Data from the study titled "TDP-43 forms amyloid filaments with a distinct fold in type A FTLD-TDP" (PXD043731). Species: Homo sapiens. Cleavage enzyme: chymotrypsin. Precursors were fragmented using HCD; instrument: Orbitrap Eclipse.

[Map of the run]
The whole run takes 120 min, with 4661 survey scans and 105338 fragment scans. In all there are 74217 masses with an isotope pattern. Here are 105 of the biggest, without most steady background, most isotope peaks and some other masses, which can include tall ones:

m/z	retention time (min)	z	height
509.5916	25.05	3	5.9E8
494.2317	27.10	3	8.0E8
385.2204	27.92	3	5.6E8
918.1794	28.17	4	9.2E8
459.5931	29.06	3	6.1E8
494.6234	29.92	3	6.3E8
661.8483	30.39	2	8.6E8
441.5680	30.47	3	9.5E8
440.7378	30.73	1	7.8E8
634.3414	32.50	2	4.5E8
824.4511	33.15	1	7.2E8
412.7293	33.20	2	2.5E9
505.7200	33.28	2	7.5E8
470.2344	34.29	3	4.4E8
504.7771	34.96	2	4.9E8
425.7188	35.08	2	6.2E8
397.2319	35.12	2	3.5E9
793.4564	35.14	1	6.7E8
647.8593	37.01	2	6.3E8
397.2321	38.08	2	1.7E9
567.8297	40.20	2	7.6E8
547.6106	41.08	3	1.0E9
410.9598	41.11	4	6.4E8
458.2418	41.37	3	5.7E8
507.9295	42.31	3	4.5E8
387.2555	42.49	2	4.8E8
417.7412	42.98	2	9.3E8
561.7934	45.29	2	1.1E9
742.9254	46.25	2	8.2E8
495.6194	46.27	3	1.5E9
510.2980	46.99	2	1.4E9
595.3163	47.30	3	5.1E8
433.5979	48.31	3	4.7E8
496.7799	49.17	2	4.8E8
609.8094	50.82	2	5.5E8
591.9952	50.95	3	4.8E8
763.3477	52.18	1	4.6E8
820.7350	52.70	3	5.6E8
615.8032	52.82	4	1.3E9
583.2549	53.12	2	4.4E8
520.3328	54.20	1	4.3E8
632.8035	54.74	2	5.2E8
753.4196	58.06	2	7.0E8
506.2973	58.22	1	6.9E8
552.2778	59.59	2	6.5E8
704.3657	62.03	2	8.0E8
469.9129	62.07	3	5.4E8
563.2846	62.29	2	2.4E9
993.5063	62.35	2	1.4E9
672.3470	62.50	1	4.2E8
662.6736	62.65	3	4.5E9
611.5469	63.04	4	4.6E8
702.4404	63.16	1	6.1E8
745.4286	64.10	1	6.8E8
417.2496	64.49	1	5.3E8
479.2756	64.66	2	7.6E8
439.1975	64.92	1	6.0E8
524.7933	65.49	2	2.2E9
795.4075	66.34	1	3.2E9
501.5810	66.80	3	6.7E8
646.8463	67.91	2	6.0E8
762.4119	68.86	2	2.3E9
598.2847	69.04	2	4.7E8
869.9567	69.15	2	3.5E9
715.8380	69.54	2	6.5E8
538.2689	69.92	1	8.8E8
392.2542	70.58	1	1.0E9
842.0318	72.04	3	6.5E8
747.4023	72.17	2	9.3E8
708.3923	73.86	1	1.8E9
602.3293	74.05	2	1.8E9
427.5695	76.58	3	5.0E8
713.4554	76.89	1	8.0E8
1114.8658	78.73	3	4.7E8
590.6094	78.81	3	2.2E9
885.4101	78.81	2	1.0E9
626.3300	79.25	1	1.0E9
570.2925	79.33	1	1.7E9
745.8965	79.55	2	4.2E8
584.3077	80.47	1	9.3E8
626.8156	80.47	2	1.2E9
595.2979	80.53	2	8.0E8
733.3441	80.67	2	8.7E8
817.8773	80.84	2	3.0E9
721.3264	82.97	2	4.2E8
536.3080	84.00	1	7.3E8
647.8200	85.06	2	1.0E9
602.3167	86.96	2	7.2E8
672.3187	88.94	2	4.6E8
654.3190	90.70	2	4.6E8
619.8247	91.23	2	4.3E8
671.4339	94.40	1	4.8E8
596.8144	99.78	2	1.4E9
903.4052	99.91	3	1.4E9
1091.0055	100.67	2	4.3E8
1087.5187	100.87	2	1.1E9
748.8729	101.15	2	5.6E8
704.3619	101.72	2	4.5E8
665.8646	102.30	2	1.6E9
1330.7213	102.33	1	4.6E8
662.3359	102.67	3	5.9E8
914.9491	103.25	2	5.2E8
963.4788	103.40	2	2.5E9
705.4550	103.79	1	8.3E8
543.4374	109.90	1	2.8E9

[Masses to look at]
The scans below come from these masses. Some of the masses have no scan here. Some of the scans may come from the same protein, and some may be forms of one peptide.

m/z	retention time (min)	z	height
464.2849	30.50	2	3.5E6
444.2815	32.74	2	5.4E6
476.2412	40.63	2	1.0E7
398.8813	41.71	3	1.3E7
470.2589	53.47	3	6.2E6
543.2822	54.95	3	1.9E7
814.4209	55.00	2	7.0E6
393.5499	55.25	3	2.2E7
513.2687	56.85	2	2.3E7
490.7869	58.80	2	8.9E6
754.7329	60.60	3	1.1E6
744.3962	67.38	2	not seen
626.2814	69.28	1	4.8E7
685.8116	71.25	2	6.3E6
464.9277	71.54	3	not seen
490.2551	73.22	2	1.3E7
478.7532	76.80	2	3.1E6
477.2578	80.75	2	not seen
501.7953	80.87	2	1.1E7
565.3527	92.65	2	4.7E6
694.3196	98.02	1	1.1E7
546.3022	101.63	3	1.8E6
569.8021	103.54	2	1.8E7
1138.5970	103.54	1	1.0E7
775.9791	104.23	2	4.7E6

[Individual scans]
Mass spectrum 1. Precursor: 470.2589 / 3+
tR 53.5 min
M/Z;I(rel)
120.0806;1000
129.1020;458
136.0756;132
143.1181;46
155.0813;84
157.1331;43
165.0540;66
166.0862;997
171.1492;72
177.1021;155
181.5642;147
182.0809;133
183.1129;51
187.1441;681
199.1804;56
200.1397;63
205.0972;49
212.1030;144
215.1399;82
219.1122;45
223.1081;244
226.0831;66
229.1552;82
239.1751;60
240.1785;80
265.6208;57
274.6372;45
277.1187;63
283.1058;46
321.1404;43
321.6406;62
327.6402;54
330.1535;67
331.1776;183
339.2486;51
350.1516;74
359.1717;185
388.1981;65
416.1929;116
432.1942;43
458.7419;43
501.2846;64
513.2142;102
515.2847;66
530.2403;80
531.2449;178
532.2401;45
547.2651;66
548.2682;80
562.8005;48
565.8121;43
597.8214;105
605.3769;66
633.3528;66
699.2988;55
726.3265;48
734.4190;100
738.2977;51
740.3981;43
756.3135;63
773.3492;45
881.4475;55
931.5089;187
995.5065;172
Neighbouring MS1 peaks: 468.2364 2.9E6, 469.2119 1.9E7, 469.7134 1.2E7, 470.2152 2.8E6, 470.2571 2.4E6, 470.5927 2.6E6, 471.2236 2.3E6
Fragment annotation:
imm F: 120.08
y1: 166.09
a2: 187.14
internal-AK: 200.14
b2: 215.14
b10++: 565.81
y10++: 597.82
y5: 605.38
y6: 734.42
b7-CH4SO: 740.40
y7: 881.45
y8: 995.51
ID: TLAKNM(ox)EVRAIF
ID confidence: very strong, 99%

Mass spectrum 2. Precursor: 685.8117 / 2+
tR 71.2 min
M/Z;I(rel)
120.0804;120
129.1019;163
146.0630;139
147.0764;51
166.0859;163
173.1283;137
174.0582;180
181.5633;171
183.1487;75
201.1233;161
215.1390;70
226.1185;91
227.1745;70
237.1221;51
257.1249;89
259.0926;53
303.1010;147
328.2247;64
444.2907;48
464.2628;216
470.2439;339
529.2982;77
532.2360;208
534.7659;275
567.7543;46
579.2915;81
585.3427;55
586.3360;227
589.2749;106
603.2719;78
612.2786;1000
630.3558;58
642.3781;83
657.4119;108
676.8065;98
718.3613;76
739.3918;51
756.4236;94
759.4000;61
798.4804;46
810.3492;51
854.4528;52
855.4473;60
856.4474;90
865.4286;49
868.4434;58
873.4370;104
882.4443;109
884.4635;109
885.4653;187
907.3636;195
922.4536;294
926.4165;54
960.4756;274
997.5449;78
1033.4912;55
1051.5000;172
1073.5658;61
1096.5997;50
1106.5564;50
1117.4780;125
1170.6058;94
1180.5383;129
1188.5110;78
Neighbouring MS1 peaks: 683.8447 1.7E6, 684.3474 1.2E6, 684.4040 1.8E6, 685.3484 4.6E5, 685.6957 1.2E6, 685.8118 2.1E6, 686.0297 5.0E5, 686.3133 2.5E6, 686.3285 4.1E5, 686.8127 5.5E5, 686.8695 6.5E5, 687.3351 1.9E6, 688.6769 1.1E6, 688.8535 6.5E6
Fragment annotation:
imm F: 120.08
a1: 146.06
y1: 166.09
b1: 174.06
y2: 237.12
internal-EE: 259.09
b2: 303.10
y4: 464.26
y8++: 470.24
b8++: 532.24
y9++: 534.77
b9++: 567.75
y5: 579.29
b10++: 603.27
p-H2O++: 676.81
y6-NH3: 718.36
y7-NH3: 865.43
b7: 907.36
y8-NH3: 922.45
y9-NH3: 1051.50
b9-NH3: 1117.48
y10-NH3: 1180.54
b10-NH3: 1188.51
ID: (ac)-MEEGFRDRAAF
ID confidence: very strong, 99%

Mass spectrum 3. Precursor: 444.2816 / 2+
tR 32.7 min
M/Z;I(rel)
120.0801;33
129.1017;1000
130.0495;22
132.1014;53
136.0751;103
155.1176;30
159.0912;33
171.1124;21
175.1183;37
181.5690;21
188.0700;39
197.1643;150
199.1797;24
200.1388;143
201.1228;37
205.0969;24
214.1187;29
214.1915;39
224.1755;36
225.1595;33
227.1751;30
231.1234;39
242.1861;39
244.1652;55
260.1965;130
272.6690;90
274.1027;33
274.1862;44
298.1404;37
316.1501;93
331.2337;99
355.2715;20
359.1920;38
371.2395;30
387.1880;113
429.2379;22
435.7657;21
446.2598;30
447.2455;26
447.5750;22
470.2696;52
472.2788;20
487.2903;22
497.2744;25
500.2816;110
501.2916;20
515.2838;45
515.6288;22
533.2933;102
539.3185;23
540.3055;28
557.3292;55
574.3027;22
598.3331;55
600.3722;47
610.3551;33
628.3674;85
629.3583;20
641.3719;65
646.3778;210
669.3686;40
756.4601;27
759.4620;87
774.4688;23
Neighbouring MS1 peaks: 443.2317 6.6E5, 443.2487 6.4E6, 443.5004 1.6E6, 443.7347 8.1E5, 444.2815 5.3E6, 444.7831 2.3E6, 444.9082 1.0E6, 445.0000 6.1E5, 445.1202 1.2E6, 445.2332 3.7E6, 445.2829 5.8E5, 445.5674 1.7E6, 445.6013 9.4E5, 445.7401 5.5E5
Fragment annotation:
y1: 132.10
a2: 214.19
b2-H2O: 224.18
b2-NH3: 225.16
b2: 242.19
y2: 260.20
internal-SDA: 274.10
internal-LSD-H2O: 298.14
internal-LSD: 316.15
y3: 331.23
b3: 355.27
internal-LSDA: 387.19
y4-NH3: 429.24
p-NH3++: 435.77
y4: 446.26
y5-H2O: 515.28
y5: 533.29
b5-H2O: 539.32
b5-NH3: 540.31
b5: 557.33
a6: 600.37
b6-H2O: 610.36
b6: 628.37
y6: 646.38
b7: 756.46
y7: 759.46
ID: KILSDAKL
ID confidence: very strong, 99%

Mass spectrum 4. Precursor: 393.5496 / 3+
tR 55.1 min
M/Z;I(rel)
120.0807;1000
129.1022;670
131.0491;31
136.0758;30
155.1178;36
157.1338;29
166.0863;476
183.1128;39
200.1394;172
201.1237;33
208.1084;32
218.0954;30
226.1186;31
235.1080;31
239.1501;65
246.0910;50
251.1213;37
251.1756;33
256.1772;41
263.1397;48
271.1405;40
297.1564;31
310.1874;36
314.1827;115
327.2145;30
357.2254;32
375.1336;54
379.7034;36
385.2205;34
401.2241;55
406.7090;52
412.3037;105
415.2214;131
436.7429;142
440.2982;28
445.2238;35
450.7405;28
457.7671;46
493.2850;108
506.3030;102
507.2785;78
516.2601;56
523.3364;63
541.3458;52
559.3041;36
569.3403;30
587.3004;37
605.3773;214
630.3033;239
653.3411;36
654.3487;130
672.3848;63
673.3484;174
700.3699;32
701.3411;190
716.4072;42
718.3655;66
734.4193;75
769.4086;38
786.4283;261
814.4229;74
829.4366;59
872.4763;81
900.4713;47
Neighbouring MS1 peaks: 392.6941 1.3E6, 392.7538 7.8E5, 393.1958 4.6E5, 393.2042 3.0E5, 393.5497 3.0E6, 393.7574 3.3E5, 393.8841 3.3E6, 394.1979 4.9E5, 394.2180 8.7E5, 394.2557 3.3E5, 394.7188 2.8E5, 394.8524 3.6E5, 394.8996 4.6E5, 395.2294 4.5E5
Against scan 1, this peptide measures about 230.13 Da lighter. The peaks in common include that scan's y1, y5 and y6. Shifted by that mass, divided by the ion's charge: that scan's b10++ to 450.74 (b8++ here).
Fragment annotation:
imm F: 120.08
y1: 166.09
b2-NH3: 183.11
b2: 200.14
internal-NM-CO: 218.10
internal-NM: 246.09
internal-VR: 256.18
b3-NH3: 297.16
b3: 314.18
internal-VRA: 327.21
internal-NME: 375.13
internal-EVR: 385.22
b7-NH3++: 406.71
b7++: 415.22
internal-VRAI: 440.30
b4: 445.22
b8++: 450.74
b9++: 507.28
internal-MEVR: 516.26
y5: 605.38
y6-H2O: 716.41
y6: 734.42
b7: 829.44
a8: 872.48
b8: 900.47
ID: AKNMEVRAIF
ID confidence: very strong, 99%

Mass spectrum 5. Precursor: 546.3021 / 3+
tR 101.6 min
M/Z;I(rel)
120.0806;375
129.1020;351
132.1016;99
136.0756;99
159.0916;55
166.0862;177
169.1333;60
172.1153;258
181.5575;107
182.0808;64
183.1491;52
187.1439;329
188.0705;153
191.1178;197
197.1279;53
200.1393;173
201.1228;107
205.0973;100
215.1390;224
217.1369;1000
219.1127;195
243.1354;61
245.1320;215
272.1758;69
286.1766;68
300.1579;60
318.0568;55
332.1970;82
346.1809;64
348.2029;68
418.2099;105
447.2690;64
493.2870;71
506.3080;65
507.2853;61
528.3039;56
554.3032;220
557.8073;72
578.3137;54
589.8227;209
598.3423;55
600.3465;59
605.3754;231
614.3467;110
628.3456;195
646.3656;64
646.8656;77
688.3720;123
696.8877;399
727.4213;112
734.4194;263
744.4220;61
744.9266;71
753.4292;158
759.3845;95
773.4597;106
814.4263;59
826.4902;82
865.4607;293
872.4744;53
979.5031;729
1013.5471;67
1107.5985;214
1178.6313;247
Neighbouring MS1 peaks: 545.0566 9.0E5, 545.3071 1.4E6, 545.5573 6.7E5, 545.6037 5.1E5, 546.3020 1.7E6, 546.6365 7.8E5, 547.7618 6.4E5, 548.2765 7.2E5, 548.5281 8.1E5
Relative to scan 4, this peptide measures about 458.26 Da heavier. Shared peaks include scan 4's y1, y5 and y6.
Fragment annotation:
imm F: 120.08
y1: 166.09
internal-LT-CO: 187.14
internal-LT-H2O: 197.13
internal-AK: 200.14
internal-LT: 215.14
a2: 217.14
b2: 245.13
internal-TLA: 286.18
y3-H2O: 332.20
b3: 346.18
y4: 506.31
y9++: 554.30
y10++: 589.82
y5: 605.38
y11++: 646.37
y11++ M+1: 646.87
y12-NH3++: 688.37
y12++: 696.89
y6: 734.42
y13-H2O++: 744.42
y13-H2O++ M+1: 744.93
y13++: 753.43
y7: 865.46
y8: 979.50
y9: 1107.60
y10: 1178.63
ID: MLTLAKNMEVRAIF
ID confidence: very strong, 99%

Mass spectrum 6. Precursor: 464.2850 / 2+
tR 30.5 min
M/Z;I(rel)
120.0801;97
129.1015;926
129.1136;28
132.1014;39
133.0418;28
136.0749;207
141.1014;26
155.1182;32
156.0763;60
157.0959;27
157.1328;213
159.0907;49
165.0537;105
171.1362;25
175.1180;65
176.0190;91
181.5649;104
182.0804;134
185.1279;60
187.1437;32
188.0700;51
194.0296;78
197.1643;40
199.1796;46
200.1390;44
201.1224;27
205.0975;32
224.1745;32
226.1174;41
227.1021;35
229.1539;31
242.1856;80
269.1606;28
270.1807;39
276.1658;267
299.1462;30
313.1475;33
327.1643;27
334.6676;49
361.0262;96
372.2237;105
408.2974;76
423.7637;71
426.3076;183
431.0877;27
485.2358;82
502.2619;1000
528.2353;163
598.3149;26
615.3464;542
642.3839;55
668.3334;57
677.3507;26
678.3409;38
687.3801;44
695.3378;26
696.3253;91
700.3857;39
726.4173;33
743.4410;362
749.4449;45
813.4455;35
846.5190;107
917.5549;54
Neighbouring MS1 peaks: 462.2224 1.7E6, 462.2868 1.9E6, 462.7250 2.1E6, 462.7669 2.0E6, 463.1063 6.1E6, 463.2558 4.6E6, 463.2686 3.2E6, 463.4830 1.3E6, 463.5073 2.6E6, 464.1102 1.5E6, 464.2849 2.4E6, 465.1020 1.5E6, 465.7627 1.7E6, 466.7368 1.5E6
Fragment annotation:
imm R: 129.11
a2: 157.13
y1: 175.12
b2: 185.13
internal-PE: 227.10
internal-LK: 242.19
y2: 276.17
y6++: 372.22
b4-H2O: 408.30
b4: 426.31
y4-NH3: 485.24
y4: 502.26
y5-NH3: 598.31
y5: 615.35
y6-NH3: 726.42
y6: 743.44
ID: ALKLPETR
ID confidence: very strong, 99%

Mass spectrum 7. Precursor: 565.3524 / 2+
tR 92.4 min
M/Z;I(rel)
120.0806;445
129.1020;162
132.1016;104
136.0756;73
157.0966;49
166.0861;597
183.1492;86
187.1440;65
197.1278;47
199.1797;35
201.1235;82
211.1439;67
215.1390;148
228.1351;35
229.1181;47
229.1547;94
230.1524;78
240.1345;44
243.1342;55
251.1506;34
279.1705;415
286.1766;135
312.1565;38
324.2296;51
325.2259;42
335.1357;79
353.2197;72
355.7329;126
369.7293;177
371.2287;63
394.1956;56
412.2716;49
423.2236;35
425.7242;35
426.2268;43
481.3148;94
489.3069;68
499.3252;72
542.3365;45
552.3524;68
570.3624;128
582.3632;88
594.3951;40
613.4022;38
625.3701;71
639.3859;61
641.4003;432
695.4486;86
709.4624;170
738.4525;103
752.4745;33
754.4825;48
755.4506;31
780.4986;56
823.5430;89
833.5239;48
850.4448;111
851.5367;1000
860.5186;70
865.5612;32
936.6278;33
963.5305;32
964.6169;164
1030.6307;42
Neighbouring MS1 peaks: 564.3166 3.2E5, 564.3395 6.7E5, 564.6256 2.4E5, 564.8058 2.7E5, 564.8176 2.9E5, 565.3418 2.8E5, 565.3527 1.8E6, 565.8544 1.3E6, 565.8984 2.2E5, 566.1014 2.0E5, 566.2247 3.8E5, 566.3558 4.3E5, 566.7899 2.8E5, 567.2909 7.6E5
Fragment annotation:
imm F: 120.08
a2: 129.10
b2: 157.10
y1: 166.09
internal-PI-CO: 183.15
internal-IT-CO: 187.14
internal-IT-H2O: 197.13
internal-PI: 211.14
internal-IT: 215.14
internal-TK: 230.15
internal-AAP: 240.13
y2: 279.17
internal-PIL: 324.23
b4-H2O: 353.22
b8++: 369.73
b4: 371.23
b5-H2O: 481.31
y4: 489.31
b5: 499.33
b6-H2O: 552.35
b6: 570.36
a7: 613.40
b7: 641.40
b8: 738.45
a9: 823.54
b9-H2O: 833.52
b9: 851.54
y8: 860.52
a10: 936.63
b10: 964.62
y10: 1030.63
ID: VGITKAAPILF
ID confidence: very strong, 99%

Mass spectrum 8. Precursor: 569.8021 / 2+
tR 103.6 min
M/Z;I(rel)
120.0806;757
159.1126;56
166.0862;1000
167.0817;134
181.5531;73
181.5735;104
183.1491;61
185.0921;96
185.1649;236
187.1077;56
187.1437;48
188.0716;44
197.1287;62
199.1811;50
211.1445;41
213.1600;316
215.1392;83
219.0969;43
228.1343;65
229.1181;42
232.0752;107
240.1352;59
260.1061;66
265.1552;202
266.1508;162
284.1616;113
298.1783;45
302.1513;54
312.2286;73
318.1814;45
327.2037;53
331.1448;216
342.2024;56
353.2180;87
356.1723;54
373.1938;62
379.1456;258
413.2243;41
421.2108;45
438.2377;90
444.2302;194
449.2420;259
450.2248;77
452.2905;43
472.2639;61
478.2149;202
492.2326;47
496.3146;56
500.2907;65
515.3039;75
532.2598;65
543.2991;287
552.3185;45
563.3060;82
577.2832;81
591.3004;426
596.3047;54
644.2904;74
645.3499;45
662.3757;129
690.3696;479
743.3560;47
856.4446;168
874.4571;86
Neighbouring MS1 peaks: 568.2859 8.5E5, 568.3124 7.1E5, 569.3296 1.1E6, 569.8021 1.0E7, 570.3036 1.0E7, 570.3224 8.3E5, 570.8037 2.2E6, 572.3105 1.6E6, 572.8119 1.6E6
Fragment annotation:
imm F: 120.08
internal-SV-CO: 159.11
y1: 166.09
internal-PS-H2O: 167.08
internal-PS: 185.09
a2: 185.16
internal-SV: 187.11
b2: 213.16
internal-C(cam)A: 232.08
internal-VC(cam): 260.11
y2: 265.16
internal-PSV-H2O: 266.15
internal-PSV: 284.16
b3: 312.23
internal-VC(cam)A: 331.14
internal-LVC(cam): 373.19
internal-C(cam)AF: 379.15
internal-LVC(cam)A: 444.23
y4: 449.24
b4: 472.26
internal-VC(cam)AF: 478.21
a5: 515.30
b5: 543.30
y5: 596.30
a6: 662.38
b6: 690.37
b8-H2O: 856.44
b8: 874.46
ID: VLVC(cam)AFPSVF
ID confidence: very strong, 99%

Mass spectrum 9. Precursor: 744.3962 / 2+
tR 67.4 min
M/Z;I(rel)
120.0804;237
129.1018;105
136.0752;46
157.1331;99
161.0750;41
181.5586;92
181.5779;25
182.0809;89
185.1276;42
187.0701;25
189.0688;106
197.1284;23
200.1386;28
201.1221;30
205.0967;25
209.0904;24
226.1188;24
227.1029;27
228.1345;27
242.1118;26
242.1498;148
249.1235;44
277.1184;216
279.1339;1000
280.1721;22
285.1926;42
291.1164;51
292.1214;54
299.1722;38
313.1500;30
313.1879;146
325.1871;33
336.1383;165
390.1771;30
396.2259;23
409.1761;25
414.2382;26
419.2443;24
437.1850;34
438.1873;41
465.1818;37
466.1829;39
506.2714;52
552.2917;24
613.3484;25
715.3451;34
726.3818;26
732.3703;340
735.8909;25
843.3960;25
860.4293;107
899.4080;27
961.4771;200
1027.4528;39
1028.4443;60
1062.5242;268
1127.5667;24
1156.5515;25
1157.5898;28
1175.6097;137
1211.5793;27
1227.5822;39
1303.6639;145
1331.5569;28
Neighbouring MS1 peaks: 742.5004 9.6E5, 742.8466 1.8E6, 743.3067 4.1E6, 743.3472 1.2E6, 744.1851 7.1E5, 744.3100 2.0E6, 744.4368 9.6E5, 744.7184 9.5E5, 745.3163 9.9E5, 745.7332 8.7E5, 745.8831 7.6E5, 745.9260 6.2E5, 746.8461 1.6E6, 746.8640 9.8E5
Fragment annotation:
imm F: 120.08
a2: 157.13
b2: 185.13
internal-PE-H2O: 209.09
internal-QP: 226.12
internal-PE: 227.10
b3: 242.15
a4: 285.19
b4: 313.19
y3: 419.24
y4: 506.27
y6-NH3: 715.35
y6: 732.37
p-NH3++: 735.89
y7-NH3: 843.40
y7: 860.43
y8: 961.48
y9: 1062.52
y10-H2O: 1157.59
y10: 1175.61
y12: 1303.66
ID: AIGALTTQPESPRF
ID confidence: very strong, 99%

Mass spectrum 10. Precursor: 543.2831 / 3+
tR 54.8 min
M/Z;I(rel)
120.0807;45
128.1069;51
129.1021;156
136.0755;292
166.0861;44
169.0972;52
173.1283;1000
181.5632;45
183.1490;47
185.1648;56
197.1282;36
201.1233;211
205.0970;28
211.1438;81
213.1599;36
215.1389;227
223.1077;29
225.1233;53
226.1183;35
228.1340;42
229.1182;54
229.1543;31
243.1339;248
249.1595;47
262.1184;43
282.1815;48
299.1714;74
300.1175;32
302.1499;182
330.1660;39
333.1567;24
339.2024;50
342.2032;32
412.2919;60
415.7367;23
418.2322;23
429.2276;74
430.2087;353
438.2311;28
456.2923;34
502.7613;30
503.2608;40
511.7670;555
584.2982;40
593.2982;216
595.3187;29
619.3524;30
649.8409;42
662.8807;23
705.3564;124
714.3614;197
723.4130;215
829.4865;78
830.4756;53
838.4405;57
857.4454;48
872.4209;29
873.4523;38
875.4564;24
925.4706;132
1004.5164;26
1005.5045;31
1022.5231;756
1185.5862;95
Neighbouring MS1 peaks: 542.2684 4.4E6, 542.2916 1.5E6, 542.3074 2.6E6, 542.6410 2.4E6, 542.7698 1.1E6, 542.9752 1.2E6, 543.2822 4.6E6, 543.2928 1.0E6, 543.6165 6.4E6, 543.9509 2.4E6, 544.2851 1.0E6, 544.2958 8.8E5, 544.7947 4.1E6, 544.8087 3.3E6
Fragment annotation:
imm F: 120.08
imm Y: 136.08
y1: 166.09
a2: 173.13
b2: 201.12
internal-EL-CO: 215.14
internal-EL-H2O: 225.12
internal-VE: 229.12
internal-EL: 243.13
internal-PSD: 300.12
b3: 330.17
internal-VEL: 342.20
y9-H2O++: 502.76
y9++: 511.77
y10-H2O++: 584.30
y10++: 593.30
y5: 595.32
y11++: 649.84
y12-H2O++: 705.36
y12++: 714.36
y6: 723.41
y7: 838.44
y8: 925.47
y9-H2O: 1004.52
y9-NH3: 1005.50
y9: 1022.52
y10: 1185.59
ID: TVELYPSDKRTTAF
ID confidence: very strong, 99%

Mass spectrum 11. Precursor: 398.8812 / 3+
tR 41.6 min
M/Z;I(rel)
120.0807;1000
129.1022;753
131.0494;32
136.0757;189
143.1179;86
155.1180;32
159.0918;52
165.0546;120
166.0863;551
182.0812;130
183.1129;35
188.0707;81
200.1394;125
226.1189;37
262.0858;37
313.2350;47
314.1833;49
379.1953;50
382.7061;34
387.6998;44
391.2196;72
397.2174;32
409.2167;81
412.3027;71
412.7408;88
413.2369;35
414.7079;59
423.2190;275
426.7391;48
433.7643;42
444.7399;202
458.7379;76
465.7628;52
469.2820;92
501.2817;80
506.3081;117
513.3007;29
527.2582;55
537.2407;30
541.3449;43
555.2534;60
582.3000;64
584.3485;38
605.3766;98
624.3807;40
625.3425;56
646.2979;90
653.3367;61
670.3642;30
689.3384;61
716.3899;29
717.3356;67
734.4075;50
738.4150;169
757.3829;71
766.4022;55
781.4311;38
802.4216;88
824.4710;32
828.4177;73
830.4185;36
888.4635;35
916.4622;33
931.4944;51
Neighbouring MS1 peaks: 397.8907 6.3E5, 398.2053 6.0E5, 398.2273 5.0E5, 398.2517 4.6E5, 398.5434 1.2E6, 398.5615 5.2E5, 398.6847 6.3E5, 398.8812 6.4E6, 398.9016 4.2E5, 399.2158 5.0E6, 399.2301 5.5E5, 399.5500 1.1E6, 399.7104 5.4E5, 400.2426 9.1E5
Compared with scan 4, the neutral mass is about 15.99 Da heavier. The peaks in common include that scan's b2, b3, y1 and y5. Moved by the same mass, divided by the ion's charge: that scan's b7++ to 423.22, b8 to 916.46, b8++ to 458.74.
Fragment annotation:
imm F: 120.08
y1: 166.09
b2-NH3: 183.11
b2: 200.14
internal-NM(ox): 262.09
b3: 314.18
b4-CH4SO: 397.22
b7-NH3++: 414.71
b7++: 423.22
b8++: 458.74
y4: 506.31
y5: 605.38
b7-CH4SO: 781.43
b8: 916.46
y8-CH4SO: 931.49
ID: AKNM(ox)EVRAIF
ID confidence: very strong, 99%

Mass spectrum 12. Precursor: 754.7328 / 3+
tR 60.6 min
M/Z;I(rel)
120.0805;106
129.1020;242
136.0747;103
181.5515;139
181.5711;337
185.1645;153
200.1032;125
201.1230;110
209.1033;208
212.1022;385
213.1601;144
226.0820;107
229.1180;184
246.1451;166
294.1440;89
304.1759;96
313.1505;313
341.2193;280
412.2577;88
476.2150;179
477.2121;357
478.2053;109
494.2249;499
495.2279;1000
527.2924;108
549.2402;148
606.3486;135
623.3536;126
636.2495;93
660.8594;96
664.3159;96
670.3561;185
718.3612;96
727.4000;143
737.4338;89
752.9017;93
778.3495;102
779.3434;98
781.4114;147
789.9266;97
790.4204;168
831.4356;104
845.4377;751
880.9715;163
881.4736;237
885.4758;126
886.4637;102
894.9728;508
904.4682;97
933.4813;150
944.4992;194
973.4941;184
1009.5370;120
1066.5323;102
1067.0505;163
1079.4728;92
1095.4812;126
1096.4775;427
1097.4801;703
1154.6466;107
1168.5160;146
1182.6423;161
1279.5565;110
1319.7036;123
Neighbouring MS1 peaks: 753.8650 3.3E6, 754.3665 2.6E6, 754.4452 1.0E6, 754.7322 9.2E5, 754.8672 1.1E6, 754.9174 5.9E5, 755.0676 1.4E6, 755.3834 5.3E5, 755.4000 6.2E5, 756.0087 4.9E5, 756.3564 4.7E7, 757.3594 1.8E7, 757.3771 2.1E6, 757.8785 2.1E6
Fragment annotation:
y2-NH3: 229.12
y2: 246.15
b5-H2O: 527.29
b15++: 752.90
b16++: 781.41
b17++: 845.44
b9: 885.48
y8: 886.46
b18++: 894.97
b19++: 944.50
a12: 1154.65
b12: 1182.64
b13: 1319.70
ID: TRTVSPGSVSPIHGQGQVVENL
ID confidence: strong, 90%

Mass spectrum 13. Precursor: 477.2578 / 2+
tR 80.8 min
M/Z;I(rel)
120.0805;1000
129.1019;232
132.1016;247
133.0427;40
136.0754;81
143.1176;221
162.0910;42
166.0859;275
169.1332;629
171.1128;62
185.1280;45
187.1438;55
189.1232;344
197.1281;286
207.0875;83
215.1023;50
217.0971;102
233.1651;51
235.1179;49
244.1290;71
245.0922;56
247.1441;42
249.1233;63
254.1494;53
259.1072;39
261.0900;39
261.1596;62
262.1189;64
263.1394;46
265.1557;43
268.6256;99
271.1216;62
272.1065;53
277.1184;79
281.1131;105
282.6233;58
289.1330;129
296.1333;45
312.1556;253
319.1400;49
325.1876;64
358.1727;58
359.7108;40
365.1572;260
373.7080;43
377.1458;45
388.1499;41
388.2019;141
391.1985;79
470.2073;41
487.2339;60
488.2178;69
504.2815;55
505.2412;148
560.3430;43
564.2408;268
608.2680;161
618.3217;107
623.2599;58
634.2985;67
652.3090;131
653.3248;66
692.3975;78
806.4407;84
Fragment annotation:
imm F: 120.08
y1: 132.10
y2-H2O: 171.11
y2: 189.12
b2-NH3: 245.09
b2: 262.12
internal-NDK: 358.17
b3: 377.15
internal-DKF: 391.20
b4-H2O: 487.23
b4-NH3: 488.22
internal-DKFI: 504.28
b4: 505.24
y5-NH3: 560.34
b5-H2O: 634.30
b5: 652.31
y6: 692.40
y7: 806.44
ID: FNDKFIGL
ID confidence: very strong, 99%

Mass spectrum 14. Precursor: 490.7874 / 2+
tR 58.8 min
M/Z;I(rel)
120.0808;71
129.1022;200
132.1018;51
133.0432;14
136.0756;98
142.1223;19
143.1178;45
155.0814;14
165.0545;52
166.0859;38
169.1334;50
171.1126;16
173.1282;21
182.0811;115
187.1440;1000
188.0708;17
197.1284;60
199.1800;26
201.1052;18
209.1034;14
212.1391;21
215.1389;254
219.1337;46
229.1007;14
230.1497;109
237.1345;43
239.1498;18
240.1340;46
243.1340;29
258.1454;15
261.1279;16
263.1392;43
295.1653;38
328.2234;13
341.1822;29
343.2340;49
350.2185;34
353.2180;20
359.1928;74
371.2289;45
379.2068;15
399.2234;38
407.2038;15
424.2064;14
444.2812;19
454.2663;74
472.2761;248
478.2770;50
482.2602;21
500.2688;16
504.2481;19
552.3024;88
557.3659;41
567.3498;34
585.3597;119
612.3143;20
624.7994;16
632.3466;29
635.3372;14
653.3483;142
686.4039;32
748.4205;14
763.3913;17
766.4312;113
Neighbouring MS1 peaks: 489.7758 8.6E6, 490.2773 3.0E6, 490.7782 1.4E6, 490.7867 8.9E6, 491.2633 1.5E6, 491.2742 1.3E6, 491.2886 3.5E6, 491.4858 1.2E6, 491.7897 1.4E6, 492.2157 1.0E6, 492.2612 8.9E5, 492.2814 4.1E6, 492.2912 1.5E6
Fragment annotation:
imm Y: 136.08
y1: 182.08
a2: 187.14
b2-H2O: 197.13
internal-TK-H2O: 212.14
b2: 215.14
internal-TK: 230.15
internal-KE-H2O: 240.13
internal-EL: 243.13
internal-KE: 258.15
y2: 295.17
b3: 328.22
internal-TKE-H2O: 341.18
internal-ITK: 343.23
internal-KEL-H2O: 353.22
internal-TKE: 359.19
internal-KEL: 371.23
y3: 424.21
internal-ITKE: 472.28
y4: 552.30
b5: 557.37
y5-H2O: 635.34
y5: 653.35
b6: 686.40
y6-H2O: 748.42
y6: 766.43
ID: TLITKELY
ID confidence: very strong, 99%

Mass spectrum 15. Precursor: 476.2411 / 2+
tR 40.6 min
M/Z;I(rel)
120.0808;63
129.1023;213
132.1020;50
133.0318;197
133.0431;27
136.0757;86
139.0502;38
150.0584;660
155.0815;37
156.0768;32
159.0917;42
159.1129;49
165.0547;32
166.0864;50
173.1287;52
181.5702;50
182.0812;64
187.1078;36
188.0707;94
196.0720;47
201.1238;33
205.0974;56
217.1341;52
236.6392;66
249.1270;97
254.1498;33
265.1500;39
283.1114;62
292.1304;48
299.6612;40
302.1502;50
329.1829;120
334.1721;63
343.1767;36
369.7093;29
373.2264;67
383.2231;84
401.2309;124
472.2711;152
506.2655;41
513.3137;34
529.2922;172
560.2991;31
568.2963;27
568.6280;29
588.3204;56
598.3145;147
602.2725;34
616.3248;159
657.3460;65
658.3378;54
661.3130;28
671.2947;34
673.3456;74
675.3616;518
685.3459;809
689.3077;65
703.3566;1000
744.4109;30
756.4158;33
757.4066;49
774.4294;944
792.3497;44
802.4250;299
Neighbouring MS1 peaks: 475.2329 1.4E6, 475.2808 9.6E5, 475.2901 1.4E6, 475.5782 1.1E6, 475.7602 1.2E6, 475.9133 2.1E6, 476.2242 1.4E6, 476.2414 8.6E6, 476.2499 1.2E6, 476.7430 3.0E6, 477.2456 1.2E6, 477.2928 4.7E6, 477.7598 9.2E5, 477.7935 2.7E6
Fragment annotation:
y1: 150.06
internal-SV-CO: 159.11
internal-SV: 187.11
b4++: 236.64
y2: 249.13
b5++: 265.15
b6-H2O++: 299.66
internal-LAGS: 329.18
b7-H2O++: 343.18
b3-H2O: 383.22
b3: 401.23
b4: 472.27
b5: 529.29
b6-H2O: 598.31
b6: 616.32
a7: 675.36
b7-H2O: 685.35
b7: 703.36
a8: 774.43
b8: 802.43
ID: RMLAGSSVM
ID confidence: very strong, 99%

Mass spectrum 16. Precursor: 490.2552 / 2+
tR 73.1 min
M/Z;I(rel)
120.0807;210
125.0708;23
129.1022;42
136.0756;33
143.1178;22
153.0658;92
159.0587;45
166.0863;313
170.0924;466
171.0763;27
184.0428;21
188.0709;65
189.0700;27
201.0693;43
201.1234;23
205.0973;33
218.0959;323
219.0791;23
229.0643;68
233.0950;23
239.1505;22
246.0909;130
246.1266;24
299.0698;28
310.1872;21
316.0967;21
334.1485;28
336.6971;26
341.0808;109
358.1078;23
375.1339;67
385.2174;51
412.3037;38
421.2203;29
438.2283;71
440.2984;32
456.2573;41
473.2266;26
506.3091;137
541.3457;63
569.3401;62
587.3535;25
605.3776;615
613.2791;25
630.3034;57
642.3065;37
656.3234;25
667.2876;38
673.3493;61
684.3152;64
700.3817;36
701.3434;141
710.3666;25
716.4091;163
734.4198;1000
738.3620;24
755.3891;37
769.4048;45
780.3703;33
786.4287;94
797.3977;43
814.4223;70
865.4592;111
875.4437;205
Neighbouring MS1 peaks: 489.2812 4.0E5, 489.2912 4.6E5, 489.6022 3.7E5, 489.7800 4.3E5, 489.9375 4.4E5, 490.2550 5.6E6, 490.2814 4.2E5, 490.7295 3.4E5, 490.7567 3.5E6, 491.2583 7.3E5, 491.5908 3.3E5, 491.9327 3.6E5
Compared with scan 4, this peptide measures about 199.13 Da lighter. Shared peaks include that scan's y1, y5 and y6. Moved by the same mass: scan 4's b4 to 246.09 (b2 here), b7 to 630.30 (b5 here), b8 to 701.34 (b6 here).
Fragment annotation:
imm F: 120.08
y1: 166.09
a2: 218.10
b2-NH3: 229.06
b2: 246.09
b3-NH3: 358.11
b3: 375.13
internal-EVR: 385.22
internal-VRAI: 440.30
internal-EVRA: 456.26
y4: 506.31
y5: 605.38
b5-NH3: 613.28
b5: 630.30
a6: 673.35
b6-NH3: 684.32
b6: 701.34
y6-H2O: 716.41
y6: 734.42
a7: 786.43
b7-NH3: 797.40
b7: 814.42
y7: 865.46
ID: NMEVRAIF
ID confidence: very strong, 99%

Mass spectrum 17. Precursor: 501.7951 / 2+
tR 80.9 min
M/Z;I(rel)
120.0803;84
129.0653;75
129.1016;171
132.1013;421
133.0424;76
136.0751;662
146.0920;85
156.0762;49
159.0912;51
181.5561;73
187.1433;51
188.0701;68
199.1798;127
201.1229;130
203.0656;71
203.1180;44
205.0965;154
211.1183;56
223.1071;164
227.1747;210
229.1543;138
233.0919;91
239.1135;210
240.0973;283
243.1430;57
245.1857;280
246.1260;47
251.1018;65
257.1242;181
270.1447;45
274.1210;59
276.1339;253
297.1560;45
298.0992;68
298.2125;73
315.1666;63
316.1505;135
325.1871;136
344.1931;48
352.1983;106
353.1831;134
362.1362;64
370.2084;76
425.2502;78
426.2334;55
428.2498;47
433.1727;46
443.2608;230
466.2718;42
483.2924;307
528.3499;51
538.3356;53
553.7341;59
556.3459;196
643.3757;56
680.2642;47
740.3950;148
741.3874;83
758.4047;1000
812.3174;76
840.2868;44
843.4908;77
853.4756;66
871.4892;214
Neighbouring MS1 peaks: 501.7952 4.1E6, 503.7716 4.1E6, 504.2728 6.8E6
Fragment annotation:
y1: 132.10
y2-H2O: 227.17
b2: 243.14
y2: 245.19
internal-NTV-H2O: 297.16
internal-NTV: 315.17
internal-ISD: 316.15
b3: 344.19
b4-H2O: 425.25
b4-NH3: 426.23
internal-NTVI: 428.25
b4: 443.26
a5: 528.35
b5-H2O: 538.34
b5: 556.35
b6: 643.38
b7-H2O: 740.40
b7: 758.40
a8: 843.49
b8-H2O: 853.48
b8: 871.49
ID: KNTVISDLL
ID confidence: very strong, 99%

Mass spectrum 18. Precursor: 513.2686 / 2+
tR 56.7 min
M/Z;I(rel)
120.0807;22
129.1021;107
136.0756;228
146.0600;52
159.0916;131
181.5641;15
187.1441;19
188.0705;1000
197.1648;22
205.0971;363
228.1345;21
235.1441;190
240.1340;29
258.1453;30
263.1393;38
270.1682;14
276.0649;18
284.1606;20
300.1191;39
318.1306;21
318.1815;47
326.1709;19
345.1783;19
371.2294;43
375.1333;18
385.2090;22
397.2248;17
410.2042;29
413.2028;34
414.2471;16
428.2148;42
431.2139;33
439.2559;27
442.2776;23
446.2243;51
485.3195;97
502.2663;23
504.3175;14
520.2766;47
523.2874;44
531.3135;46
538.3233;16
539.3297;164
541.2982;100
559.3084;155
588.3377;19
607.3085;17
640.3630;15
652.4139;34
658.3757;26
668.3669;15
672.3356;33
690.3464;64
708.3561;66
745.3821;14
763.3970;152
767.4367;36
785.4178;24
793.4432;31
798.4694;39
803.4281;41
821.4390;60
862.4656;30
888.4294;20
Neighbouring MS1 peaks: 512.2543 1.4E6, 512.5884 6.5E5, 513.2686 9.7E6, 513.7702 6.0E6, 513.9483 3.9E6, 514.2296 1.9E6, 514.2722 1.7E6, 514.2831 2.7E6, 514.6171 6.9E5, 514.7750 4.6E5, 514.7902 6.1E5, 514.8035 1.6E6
Fragment annotation:
imm Y: 136.08
imm W: 159.09
y1: 205.10
a2: 235.14
b2: 263.14
internal-EST-H2O: 300.12
internal-EST: 318.13
y2: 318.18
internal-KES: 345.18
internal-ESTL: 431.21
internal-KEST: 446.22
b4-H2O: 502.27
b4: 520.28
b5: 607.31
b6-H2O: 690.35
b6: 708.36
y6-H2O: 745.38
y6: 763.40
a7: 793.44
b7-H2O: 803.43
b7: 821.44
y7: 862.47
ID: YVKESTLW
ID confidence: very strong, 99%

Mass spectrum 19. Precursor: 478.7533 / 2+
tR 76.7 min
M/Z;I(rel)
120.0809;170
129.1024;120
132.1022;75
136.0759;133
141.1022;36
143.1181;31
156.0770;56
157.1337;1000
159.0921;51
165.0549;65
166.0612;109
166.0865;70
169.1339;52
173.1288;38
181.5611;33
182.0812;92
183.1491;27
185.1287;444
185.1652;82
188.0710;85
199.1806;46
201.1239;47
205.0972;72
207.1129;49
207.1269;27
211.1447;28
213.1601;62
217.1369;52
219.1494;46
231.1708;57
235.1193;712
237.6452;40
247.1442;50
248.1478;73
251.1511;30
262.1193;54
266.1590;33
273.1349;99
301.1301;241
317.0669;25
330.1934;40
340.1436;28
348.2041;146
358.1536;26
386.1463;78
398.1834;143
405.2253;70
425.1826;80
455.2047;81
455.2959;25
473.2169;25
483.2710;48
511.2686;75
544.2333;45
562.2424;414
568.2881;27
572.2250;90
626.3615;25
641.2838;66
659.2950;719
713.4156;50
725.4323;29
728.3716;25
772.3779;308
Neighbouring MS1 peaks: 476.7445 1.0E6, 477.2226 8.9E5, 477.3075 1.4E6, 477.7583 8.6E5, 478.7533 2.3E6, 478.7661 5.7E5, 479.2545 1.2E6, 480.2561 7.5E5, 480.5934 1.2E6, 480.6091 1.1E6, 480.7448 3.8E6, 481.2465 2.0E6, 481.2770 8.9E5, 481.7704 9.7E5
Fragment annotation:
imm Y: 136.08
a2: 157.13
imm W: 159.09
internal-IP-CO: 183.15
b2: 185.13
y1: 205.10
internal-IP: 211.14
internal-PH: 235.12
y2: 262.12
internal-HY-CO: 273.13
internal-HY: 301.13
internal-IPH: 348.20
internal-HYG: 358.15
internal-PHY: 398.18
y3: 425.18
internal-PHYG: 455.20
internal-IPHY: 511.27
y4-H2O: 544.23
y4: 562.24
y5: 659.30
y6: 772.38
ID: AIIPHYGW
ID confidence: very strong, 99%

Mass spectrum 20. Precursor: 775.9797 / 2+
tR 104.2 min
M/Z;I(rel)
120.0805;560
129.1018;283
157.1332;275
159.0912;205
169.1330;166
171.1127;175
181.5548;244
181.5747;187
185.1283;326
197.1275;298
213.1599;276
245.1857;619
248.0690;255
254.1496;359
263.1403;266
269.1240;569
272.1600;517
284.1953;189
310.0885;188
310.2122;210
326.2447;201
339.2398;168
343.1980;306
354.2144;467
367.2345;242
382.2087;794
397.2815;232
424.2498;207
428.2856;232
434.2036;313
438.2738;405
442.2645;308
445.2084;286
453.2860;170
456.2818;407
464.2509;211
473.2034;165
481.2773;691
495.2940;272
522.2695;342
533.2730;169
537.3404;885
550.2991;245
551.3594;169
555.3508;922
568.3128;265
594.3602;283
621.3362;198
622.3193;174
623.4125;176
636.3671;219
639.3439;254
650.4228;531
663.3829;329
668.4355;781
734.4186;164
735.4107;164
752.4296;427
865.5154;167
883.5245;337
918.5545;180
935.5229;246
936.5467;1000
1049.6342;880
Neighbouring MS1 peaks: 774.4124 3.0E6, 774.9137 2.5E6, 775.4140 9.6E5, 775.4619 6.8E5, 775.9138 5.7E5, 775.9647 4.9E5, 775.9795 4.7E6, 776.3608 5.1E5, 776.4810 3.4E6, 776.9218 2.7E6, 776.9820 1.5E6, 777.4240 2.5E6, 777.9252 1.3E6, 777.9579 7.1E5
Fragment annotation:
b2: 171.11
y2: 245.19
b3-H2O: 254.15
internal-PGN: 269.12
b3: 272.16
internal-LAV: 284.20
internal-VLP: 310.21
internal-GTLA: 343.20
b4-H2O: 367.23
internal-LPGN: 382.21
internal-LAVL: 397.28
a5: 428.29
b5-H2O: 438.27
b5: 456.28
internal-PGNIV: 481.28
b6-H2O: 537.34
b6: 555.35
internal-PGNIVS: 568.31
b7-H2O: 650.42
b7: 668.44
y9-H2O: 865.52
y9: 883.52
b10: 936.55
b11: 1049.63
ID: LGTLAVLPGNIVSALL
ID confidence: very strong, 99%

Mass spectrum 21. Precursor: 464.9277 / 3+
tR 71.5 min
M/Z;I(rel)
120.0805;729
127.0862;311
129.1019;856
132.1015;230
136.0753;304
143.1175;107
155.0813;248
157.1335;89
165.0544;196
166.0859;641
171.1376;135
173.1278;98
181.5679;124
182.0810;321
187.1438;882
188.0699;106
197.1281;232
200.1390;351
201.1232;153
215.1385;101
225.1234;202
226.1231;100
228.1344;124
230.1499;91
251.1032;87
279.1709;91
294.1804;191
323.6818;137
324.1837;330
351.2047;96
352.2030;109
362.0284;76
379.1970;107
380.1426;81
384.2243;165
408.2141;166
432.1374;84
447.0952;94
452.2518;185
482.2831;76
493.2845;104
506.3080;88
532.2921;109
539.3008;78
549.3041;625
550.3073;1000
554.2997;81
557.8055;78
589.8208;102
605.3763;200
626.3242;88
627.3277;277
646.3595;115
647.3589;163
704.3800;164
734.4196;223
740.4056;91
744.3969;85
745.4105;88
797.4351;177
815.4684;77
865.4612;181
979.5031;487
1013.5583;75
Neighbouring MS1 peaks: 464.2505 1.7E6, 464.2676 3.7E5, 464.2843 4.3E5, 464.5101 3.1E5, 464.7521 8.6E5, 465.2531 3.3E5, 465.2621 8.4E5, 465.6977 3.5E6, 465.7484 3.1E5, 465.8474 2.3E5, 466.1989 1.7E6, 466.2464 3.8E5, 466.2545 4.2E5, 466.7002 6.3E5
Against scan 1, this peptide measures about 15.99 Da lighter. The peaks in common include scan 1's b2, y1, y5 and y6. Moved by the same mass, divided by the ion's charge: that scan's b10++ to 557.81, y7 to 865.46, y8 to 979.50, y10++ to 589.82.
Fragment annotation:
imm F: 120.08
y1: 166.09
a2: 187.14
b2-H2O: 197.13
b2: 215.14
y2: 279.17
y4: 506.31
y9++: 554.30
b10++: 557.81
y10++: 589.82
y5: 605.38
y11++: 646.36
y6: 734.42
y7: 865.46
y8: 979.50
ID: TLAKNMEVRAIF
ID confidence: very strong, 99%

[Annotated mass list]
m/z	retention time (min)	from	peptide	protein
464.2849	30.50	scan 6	ALKLPETR	SV2A
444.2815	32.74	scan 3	KILSDAKL	P2RY12
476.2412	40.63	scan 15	RMLAGSSVM	SV2A
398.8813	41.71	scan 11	AKNM(ox)EVRAIF	CNP
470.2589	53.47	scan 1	TLAKNM(ox)EVRAIF	CNP
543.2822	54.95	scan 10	TVELYPSDKRTTAF	SV2A
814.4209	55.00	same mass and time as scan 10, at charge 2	TVELYPSDKRTTAF	SV2A
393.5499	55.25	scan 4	AKNMEVRAIF	CNP
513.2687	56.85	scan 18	YVKESTLW	P2RY12
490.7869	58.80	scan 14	TLITKELY	P2RY12
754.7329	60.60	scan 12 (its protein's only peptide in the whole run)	TRTVSPGSVSPIHGQGQVVENL	ITSN2 (rests on one peptide)
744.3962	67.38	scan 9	AIGALTTQPESPRF	SV2A
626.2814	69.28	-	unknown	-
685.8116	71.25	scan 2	(ac)-MEEGFRDRAAF	SV2A
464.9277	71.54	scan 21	TLAKNMEVRAIF	CNP
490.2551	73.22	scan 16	NMEVRAIF	CNP
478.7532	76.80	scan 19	AIIPHYGW	SV2A (or a close relative)
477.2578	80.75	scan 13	FNDKFIGL	SV2A
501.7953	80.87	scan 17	KNTVISDLL	P2RY12
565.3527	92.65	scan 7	VGITKAAPILF	SV2A
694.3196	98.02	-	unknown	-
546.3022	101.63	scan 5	MLTLAKNMEVRAIF	CNP
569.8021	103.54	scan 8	VLVC(cam)AFPSVF	SV2A
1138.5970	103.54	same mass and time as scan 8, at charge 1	VLVC(cam)AFPSVF	SV2A
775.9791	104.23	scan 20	LGTLAVLPGNIVSALL	SV2A (or a close relative)

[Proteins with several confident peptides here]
- Scans 1, 4, 5, 11, 16 and 21: 4 peptides of 2',3'-cyclic-nucleotide 3'-phosphodiesterase (CNP, P09543). These scans cover residues 381-394 of its 421 residues.
- Scans 2, 6, 7, 8, 9, 10, 13, 15, 19 and 20: 10 peptides of Synaptic vesicle glycoprotein 2A (SV2A, Q7L0J3). These scans cover residues 1-11, 313-320, 337-360, 512-519, 603-618, 626-634, 673-686, 708-718 and 730-737 of its 742 residues. 2 of the peptides could also come from a close relative.
- Scans 3, 14, 17 and 18: 4 peptides of P2Y purinoceptor 12 (P2RY12, Q9H244). These scans cover residues 64-72, 80-87, 210-217 and 278-285 of its 342 residues.